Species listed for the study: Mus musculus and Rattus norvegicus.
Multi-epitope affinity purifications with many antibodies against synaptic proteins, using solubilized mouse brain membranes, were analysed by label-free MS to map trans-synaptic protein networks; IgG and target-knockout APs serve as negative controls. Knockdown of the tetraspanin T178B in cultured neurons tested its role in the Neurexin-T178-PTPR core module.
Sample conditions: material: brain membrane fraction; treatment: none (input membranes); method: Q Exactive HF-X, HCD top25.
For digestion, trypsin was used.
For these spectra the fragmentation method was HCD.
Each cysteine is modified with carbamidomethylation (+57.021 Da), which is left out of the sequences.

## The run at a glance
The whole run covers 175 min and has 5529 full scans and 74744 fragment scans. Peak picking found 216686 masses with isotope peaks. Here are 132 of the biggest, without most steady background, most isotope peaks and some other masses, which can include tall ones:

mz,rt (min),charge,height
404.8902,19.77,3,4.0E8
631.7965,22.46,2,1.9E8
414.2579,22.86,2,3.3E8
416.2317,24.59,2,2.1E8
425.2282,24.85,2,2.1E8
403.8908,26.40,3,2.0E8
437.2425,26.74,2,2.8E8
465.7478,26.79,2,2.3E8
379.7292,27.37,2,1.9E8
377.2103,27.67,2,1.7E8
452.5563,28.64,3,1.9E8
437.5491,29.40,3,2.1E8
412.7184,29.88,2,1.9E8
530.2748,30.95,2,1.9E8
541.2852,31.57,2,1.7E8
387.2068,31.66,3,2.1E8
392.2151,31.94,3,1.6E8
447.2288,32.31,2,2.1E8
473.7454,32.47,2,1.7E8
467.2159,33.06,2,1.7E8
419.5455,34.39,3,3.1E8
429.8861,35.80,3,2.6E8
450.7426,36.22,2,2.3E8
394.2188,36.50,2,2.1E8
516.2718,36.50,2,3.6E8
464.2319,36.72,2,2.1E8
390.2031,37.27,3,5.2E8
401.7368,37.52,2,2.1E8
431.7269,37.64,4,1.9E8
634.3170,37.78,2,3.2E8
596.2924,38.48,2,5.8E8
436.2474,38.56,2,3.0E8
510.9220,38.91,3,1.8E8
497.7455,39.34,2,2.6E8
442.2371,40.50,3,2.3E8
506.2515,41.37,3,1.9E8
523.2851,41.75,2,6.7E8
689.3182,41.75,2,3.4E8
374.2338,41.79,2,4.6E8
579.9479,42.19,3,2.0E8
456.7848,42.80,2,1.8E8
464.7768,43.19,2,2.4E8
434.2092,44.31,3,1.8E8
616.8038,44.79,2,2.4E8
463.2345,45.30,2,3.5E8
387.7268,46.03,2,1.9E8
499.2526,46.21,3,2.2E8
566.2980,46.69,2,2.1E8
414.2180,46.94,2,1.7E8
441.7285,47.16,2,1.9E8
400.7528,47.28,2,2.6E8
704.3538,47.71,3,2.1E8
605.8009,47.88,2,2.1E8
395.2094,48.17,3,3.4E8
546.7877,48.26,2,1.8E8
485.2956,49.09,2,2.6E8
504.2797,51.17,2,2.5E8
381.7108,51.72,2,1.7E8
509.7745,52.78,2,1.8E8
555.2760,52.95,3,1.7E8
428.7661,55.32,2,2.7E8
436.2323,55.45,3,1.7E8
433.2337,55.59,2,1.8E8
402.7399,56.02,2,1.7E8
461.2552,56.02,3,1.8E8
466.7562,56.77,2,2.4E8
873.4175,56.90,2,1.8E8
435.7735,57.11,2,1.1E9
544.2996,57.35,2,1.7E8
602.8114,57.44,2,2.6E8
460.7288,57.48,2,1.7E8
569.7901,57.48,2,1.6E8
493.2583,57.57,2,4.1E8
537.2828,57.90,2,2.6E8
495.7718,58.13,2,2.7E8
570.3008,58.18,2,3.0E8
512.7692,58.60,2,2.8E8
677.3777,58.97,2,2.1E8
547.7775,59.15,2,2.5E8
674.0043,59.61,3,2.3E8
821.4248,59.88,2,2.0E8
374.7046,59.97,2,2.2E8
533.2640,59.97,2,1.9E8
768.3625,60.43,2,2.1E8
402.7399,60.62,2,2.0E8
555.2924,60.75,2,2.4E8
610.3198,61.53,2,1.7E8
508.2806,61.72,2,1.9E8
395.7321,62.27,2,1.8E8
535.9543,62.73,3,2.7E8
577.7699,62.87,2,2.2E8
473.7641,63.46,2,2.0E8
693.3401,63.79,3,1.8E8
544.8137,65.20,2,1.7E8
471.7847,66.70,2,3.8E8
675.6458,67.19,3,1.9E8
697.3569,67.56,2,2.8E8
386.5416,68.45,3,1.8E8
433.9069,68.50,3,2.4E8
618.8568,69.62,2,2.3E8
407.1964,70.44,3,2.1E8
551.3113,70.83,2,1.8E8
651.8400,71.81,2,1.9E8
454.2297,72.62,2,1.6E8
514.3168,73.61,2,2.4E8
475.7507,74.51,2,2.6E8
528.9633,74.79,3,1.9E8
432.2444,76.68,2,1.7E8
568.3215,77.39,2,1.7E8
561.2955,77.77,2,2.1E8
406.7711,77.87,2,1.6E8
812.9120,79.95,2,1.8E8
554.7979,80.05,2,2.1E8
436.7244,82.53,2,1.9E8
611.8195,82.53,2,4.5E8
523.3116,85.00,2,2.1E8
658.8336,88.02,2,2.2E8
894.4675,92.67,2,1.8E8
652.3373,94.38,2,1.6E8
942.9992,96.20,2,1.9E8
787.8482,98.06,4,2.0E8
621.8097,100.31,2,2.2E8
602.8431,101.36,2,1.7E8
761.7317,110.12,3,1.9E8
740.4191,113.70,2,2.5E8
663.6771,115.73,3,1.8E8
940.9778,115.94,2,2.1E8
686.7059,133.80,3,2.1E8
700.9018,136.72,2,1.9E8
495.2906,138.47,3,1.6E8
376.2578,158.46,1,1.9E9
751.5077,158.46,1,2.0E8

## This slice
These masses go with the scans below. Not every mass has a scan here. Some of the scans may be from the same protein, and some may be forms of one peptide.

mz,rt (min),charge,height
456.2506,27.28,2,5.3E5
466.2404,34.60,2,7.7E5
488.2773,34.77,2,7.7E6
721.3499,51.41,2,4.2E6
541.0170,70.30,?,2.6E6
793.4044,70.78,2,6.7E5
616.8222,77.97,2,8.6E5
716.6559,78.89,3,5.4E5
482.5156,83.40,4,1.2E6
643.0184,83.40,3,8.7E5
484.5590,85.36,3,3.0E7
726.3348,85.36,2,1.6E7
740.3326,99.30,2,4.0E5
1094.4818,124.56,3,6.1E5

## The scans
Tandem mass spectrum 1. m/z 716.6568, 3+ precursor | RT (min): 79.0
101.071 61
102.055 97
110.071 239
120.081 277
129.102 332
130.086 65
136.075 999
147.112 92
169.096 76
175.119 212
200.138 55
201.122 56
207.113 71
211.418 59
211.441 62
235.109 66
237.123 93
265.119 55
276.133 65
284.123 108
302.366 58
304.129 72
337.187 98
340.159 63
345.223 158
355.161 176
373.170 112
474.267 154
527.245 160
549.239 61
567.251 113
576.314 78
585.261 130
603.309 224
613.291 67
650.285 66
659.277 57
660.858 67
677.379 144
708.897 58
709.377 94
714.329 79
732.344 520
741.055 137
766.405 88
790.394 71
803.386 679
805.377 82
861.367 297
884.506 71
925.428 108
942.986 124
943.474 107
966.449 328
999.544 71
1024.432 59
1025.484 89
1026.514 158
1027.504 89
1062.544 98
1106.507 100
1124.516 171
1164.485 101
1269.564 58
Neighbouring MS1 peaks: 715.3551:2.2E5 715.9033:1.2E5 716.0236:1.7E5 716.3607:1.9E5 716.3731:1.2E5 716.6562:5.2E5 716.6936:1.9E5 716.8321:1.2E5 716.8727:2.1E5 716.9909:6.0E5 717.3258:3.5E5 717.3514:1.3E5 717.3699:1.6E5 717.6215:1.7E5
Annotated peaks: immonium E 102.055, immonium H 110.071, immonium F 120.081, immonium Y 136.075, y1 175.119, int. YA-CO 207.113, int. YA 235.109, int. TY-CO 237.123, int. TY 265.119, b3 340.159, y3 345.223, y4 474.267, b6-H2O 567.251, b6 585.261, y5 603.309, y7 803.386, b8 861.367, y8 966.449, b9 1024.432, y10-H2O 1106.507, y10 1124.516, b11-H2O 1164.485, y11-H2O 1269.564
Assignment: TTHSSAFEYGTYAEEEGLR (confidence 99%)
Protein: Immunoglobulin superfamily member 3 (Igsf3, Q6ZQA6)

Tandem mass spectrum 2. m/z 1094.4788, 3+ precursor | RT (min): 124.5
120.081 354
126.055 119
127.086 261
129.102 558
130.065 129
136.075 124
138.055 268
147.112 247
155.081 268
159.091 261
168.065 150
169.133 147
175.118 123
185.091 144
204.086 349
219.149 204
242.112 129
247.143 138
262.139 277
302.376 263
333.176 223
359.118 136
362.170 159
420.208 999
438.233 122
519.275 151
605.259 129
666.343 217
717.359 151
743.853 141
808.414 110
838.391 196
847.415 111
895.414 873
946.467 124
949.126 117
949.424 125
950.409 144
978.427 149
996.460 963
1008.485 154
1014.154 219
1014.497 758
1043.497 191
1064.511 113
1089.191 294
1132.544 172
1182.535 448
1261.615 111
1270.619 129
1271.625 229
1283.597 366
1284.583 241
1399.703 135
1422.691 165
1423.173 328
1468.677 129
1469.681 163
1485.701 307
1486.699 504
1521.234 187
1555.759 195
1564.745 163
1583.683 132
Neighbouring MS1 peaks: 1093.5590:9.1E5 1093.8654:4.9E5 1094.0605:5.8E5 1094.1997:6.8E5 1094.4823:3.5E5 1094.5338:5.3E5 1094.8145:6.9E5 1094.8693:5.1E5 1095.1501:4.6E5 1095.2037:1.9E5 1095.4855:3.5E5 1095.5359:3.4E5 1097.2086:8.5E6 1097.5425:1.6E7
Annotated peaks: immonium F 120.081, y1-H2O 129.102, immonium Y 136.075, y1 147.112, immonium W 159.091, int. PS 185.091, a2 219.149, b2 247.143, y2 262.139, y3 333.176, int. DAGD 359.118, b3 362.170, y4 420.208, y5 519.275, b6 605.259, y6 666.343, y8 838.391, y9 895.414, y10 996.460, y11 1182.535, y12 1283.597, y12 13C 1284.583, y14 1468.677, y14 13C 1469.681, y15 1583.683
Assignment: VFDAGDYSLLCSGPSEDGQTWTGGDFVSADK (confidence 99%)
Protein: WD repeat-containing protein 7 (Wdr7, Q9ERH3, Rattus norvegicus)
Further peaks fit a co-eluting peptide: GPSPVSSEGIKDFFSMKPEWENLNQSNVR, 3+, precursor 1093.86. Ions: b2 155.081, y1 175.118, b3 242.112, b5 438.233, y6 717.359, y12 1485.701

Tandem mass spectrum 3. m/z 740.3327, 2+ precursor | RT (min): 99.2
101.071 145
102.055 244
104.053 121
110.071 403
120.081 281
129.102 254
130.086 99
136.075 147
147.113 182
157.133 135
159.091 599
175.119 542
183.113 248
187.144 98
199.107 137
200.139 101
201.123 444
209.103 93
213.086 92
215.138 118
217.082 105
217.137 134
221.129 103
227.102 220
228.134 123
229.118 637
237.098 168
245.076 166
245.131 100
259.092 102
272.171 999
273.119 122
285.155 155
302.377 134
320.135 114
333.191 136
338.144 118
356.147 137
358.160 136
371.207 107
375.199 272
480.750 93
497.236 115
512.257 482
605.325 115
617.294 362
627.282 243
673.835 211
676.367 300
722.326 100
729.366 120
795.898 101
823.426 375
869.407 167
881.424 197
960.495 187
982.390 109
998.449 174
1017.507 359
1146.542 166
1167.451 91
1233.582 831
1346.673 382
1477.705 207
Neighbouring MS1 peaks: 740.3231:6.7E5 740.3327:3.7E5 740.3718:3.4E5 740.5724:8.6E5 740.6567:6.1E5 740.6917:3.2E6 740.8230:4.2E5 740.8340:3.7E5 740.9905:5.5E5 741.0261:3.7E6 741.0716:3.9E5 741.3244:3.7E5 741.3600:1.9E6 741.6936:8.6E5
Annotated peaks: immonium M 104.053, immonium H 110.071, immonium F 120.081, y1-H2O 129.102, y1-NH3 130.086, y1 147.113, immonium W 159.091, a2 209.103, b2 237.098, b3-H2O 320.135, y2 333.191, b3 338.144, y8-H2O^2 497.236, b9-H2O 982.390
Assignment: [Formyl]-AHTMTDDVTFWK (confidence 30%)
Protein: Clathrin heavy chain 1 (Cltc, Q68FD5), if the peptide is right

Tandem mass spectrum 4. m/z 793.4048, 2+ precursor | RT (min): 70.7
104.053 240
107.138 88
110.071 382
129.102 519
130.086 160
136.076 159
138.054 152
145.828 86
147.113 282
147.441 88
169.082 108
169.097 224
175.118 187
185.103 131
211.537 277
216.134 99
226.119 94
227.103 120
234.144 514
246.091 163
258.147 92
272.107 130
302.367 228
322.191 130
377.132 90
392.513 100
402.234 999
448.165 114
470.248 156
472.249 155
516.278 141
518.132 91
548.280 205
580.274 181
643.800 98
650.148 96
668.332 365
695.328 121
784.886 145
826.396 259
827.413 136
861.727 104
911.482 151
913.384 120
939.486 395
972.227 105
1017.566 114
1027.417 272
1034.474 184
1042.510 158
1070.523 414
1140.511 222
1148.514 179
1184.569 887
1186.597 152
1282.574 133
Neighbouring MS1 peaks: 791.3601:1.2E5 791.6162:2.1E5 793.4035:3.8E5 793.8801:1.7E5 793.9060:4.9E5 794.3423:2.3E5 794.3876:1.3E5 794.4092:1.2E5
Annotated peaks: immonium M 104.053, y1-H2O 129.102, y1-NH3 130.086, y1 147.113, int. PA 169.097, b1 185.103, y2-H2O 216.134, y2 234.144, int. MN 246.091, y4 402.234, b9^2 470.248, y5 516.278, b6 668.332, p-NH3^2 784.886, b8 826.396, b8 13C 827.413, a9 911.482, b9 939.486, b10 1070.523, b11 1184.569
Assignment: [Formyl]-RPISADSAIMNPASK (confidence 55%) / RPIS[Formyl]ADSAIMNPASK (confidence 20%)
Positional isomers that this scan does not fully resolve.
Protein: Clathrin heavy chain 1 (Cltc, Q68FD5), if the peptide is right

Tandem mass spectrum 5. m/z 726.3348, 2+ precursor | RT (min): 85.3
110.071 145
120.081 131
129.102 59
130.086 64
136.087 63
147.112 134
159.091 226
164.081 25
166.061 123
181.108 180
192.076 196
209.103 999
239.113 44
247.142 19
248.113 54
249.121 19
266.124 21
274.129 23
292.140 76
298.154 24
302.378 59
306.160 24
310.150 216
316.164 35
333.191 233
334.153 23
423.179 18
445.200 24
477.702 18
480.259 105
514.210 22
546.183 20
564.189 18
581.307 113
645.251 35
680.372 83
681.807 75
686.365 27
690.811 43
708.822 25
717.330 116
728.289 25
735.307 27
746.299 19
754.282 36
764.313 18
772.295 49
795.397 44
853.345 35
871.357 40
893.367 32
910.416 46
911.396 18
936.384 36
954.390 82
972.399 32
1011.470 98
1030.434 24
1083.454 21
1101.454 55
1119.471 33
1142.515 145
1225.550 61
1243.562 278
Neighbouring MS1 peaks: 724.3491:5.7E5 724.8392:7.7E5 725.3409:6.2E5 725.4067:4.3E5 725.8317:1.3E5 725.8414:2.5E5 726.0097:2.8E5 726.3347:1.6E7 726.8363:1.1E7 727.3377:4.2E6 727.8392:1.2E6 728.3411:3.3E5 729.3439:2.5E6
Annotated peaks: immonium H 110.071, immonium F 120.081, y1-H2O 129.102, y1-NH3 130.086, y1 147.112, immonium W 159.091, a2 181.108, b2 209.103, int. HT 239.113, int. TF 249.121, b3-H2O 292.140, int. FW-CO 306.160, b3 310.150, y2-NH3 316.164, y2 333.191, int. FW 334.153, b4-H2O 423.179, b9-H2O^2 477.702, y3 480.259, y4 581.307, y5 680.372, y11-H2O^2 681.807, y11^2 690.811, p-H2O^2 717.330, b7-H2O 754.282, b7 772.295, y6 795.397, b8-H2O 853.345, b8 871.357, y7 910.416, b9-H2O 954.390, b9 972.399, y8 1011.470, b10-H2O 1101.454, b10 1119.471, y9 1142.515, y10-H2O 1225.550, y10 1243.562
Assignment: AHTMTDDVTFWK (confidence 99%)
Protein: Clathrin heavy chain 1 (Cltc, Q68FD5)

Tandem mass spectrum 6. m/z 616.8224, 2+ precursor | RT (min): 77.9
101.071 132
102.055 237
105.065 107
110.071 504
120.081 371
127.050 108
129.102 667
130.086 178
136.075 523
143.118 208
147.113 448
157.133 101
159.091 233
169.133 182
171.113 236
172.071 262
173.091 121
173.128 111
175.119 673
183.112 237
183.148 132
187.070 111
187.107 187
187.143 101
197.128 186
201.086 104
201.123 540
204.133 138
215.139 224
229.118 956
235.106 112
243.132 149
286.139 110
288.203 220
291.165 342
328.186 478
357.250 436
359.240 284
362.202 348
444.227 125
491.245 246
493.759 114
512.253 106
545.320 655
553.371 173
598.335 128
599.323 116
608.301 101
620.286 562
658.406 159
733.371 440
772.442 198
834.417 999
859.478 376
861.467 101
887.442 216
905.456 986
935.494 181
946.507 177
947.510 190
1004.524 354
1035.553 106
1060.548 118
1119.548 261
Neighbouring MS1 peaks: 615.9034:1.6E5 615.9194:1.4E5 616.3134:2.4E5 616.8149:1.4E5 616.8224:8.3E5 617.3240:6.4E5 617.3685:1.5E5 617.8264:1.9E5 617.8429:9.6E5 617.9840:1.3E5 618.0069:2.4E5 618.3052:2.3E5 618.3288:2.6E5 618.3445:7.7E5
Annotated peaks: immonium E 102.055, y1-H2O 129.102, y1-NH3 130.086, int. VA-CO 143.118, y1 147.113, int. VA 171.113, int. AT 173.091, y2-NH3 187.107, int. TL-CO 187.143, int. TL-H2O 197.128, int. EA 201.086, a2 201.123, y2 204.133, int. TL 215.139, b2 229.118, int. LE 243.132, int. DVA 286.139, y3 291.165, b3 328.186, y4 362.202, y9-H2O^2 444.227, y5 491.245, y10-H2O^2 493.759, p-NH3^2 608.301, y6 620.286, y7 733.371, y8 834.417, y9-H2O 887.442, y9 905.456, y10 1004.524, y11 1119.548
Assignment: LDVATLEEASGK (confidence 99%)
Protein: Ephrin type-A receptor 7 (Epha7, Q61772)
Further peaks fit a co-eluting peptide: GNNSSNIWALR, 2+, precursor 616.31. Ions: b2 172.071, y1 175.119, y2 288.203, y3 359.240, y4 545.320, y5 658.406, y6 772.442, y7 859.478, y8 946.507, y9 1060.548

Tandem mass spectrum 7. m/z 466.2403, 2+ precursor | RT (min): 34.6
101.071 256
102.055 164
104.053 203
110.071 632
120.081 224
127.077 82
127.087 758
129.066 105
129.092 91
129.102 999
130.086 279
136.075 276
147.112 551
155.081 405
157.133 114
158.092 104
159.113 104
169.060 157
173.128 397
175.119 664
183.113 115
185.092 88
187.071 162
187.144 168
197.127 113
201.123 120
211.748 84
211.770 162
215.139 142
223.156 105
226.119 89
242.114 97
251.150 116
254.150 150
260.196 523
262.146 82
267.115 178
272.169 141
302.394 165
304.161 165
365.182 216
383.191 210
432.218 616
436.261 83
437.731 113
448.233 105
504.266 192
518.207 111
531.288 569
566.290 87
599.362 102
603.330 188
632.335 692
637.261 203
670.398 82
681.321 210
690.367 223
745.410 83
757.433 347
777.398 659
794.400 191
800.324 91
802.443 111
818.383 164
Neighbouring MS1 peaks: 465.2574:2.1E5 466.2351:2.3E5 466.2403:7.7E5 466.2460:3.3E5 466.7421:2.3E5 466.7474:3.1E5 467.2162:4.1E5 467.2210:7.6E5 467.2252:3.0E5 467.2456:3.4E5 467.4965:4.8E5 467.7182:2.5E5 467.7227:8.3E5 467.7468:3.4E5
Annotated peaks: immonium E 102.055, a2 127.087, y1-H2O 129.102, y1-NH3 130.086, y1 147.112, b2 155.081, b3 242.114, y2 260.196, y8^2 437.731, y4 504.266, y5 603.330, y6 690.367, y7 777.398
Assignment: GPSSVEDIK (confidence 98%)
Protein: Nucleophosmin (Npm1, Q61937)
Further peaks fit a co-eluting peptide: EGLTVQER, 2+, precursor 466.25. Ions: y1 175.119, b2 187.071, y2 304.161, y3 432.218, y4 531.288, y5 632.335, y6 745.410, y7 802.443

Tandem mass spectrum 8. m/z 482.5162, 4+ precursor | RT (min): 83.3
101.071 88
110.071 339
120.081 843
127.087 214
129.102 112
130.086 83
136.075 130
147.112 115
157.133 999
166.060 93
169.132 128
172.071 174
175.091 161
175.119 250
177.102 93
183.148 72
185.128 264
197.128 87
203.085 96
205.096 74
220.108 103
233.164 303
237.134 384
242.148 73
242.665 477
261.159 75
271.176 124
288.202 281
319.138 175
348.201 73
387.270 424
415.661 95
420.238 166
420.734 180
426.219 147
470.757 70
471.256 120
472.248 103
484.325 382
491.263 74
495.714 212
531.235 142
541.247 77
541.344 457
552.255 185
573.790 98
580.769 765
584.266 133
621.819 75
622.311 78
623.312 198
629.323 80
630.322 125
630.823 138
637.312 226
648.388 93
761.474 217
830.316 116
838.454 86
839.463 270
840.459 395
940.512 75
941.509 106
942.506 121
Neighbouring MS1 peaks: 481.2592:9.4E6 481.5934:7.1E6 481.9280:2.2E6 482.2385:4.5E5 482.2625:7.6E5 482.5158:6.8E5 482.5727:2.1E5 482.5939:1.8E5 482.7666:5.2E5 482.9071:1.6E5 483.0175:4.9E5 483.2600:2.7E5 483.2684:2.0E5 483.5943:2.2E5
Annotated peaks: immonium Q 101.071, immonium H 110.071, y1 175.119, b2 237.134, y4^2 242.665, y5^2 271.176, y2 288.202, y3 387.270, y4 484.325, b8^2 495.714, y5 541.344, b9^2 552.255, b10^2 580.769, b11^2 637.312
Assignment: VHQEEETHLGILGPVIR (confidence 99%)
Protein: Hephaestin (Heph, Q9Z0Z4)

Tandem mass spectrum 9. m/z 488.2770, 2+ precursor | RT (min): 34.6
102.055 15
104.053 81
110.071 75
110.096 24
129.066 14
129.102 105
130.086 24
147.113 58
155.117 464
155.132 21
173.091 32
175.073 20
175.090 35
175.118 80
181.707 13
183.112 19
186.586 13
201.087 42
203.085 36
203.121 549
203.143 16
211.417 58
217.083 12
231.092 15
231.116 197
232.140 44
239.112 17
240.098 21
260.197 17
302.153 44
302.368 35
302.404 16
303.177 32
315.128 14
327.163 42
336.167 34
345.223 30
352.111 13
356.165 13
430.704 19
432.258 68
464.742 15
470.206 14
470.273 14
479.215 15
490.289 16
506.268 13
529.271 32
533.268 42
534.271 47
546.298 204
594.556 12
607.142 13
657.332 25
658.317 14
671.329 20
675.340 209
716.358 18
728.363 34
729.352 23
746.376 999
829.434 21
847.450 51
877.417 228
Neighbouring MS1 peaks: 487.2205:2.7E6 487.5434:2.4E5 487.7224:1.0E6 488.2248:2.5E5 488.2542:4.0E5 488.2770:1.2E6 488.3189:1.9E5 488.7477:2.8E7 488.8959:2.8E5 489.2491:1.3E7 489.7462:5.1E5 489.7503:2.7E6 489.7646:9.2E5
Annotated peaks: -
Assignment: no peptide assigned

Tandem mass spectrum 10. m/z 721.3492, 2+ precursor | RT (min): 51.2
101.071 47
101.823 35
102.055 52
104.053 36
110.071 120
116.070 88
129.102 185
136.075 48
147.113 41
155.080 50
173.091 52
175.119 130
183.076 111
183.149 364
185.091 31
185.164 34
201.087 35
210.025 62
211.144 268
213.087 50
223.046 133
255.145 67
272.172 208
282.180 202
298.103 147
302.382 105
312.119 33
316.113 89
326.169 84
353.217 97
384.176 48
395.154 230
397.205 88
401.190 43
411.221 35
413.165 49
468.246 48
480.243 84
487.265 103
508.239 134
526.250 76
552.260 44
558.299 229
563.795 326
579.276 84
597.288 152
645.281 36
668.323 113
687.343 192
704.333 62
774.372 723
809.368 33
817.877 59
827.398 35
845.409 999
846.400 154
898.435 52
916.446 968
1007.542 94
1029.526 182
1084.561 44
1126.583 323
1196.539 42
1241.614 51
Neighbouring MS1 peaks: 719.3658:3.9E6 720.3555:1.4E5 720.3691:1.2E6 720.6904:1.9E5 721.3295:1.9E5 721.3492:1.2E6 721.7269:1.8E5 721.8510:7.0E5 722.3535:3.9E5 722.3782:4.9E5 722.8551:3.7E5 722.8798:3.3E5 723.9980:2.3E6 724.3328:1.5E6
Annotated peaks: immonium Q 101.071, a1 102.055, a2 173.091, y1 175.119, b2-H2O 183.076, int. PL-CO 183.149, int. DP-CO 185.091, b2 201.087, int. PL 211.144, int. DP 213.087, y2-NH3 255.145, y2 272.172, int. PLA 282.180, b3-H2O 298.103, b3 316.113, int. DPL 326.169, int. PLAA 353.217, b4-H2O 395.154, int. ADPL 397.205, b4 413.165, y4 487.265, b5-H2O 508.239, b5 526.250, y5 558.299, y11^2 563.795, b6-H2O 579.276, b6 597.288, b7 668.323, y6 687.343, y7 774.372, y8-H2O 827.398, y8 845.409, y8 13C 846.400, y9-H2O 898.435, y9 916.446, y10 1029.526, y11 1126.583, y12 1241.614
Assignment: EADPLAASEASQPR (confidence 90%)

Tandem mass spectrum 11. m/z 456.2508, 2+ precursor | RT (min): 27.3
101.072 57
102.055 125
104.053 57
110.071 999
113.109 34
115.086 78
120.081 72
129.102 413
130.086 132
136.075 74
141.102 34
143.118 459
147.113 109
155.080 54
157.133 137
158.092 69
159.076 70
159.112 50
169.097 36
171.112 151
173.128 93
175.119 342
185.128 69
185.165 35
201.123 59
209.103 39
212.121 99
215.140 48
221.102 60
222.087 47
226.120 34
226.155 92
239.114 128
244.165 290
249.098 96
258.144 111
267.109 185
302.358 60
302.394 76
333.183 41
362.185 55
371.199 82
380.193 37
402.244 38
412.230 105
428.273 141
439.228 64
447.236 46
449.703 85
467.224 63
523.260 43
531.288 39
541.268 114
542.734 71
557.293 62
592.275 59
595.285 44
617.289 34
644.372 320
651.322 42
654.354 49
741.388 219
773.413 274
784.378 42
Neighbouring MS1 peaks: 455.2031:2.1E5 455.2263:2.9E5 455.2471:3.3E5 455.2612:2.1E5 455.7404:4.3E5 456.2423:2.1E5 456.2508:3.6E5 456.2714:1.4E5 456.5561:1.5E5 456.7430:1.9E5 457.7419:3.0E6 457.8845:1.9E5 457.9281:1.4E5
Annotated peaks: immonium Q 101.072, immonium E 102.055, immonium H 110.071, y1-H2O 129.102, y1-NH3 130.086, a2 143.118, y1 147.113, b2 171.112, b3 258.144, int. LEH-H2O 362.185, y6^2 371.199, int. LEH 380.193, y3 412.230, int. SLEH 467.224, y4-H2O 523.260, y4 541.268, y5 654.354, y6 741.388
Assignment: GLSLEHQK (confidence 90%)
Protein: Protein MTSS 2 (Mtss2, Q6P9S0)

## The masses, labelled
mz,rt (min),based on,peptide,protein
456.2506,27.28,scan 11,GLSLEHQK,Mtss2
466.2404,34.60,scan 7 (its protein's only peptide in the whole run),GPSSVEDIK,Npm1 (rests on one peptide)
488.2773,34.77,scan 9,unknown,-
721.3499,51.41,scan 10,EADPLAASEASQPR,-
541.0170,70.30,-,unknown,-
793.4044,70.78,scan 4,[Formyl]-RPISADSAIMNPASK (uncertain),"Cltc, if the peptide is right"
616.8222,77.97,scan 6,LDVATLEEASGK,Epha7
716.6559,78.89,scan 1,TTHSSAFEYGTYAEEEGLR,Igsf3
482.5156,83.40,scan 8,VHQEEETHLGILGPVIR,Heph
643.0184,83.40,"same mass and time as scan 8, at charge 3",VHQEEETHLGILGPVIR,Heph
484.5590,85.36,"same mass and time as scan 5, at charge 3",AHTMTDDVTFWK,Cltc
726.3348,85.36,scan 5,AHTMTDDVTFWK,Cltc
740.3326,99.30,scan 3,[Formyl]-AHTMTDDVTFWK (only a guess),"Cltc, if the peptide is right"
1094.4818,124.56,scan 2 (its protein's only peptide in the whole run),VFDAGDYSLLCSGPSEDGQTWTGGDFVSADK,Wdr7 (rests on one peptide)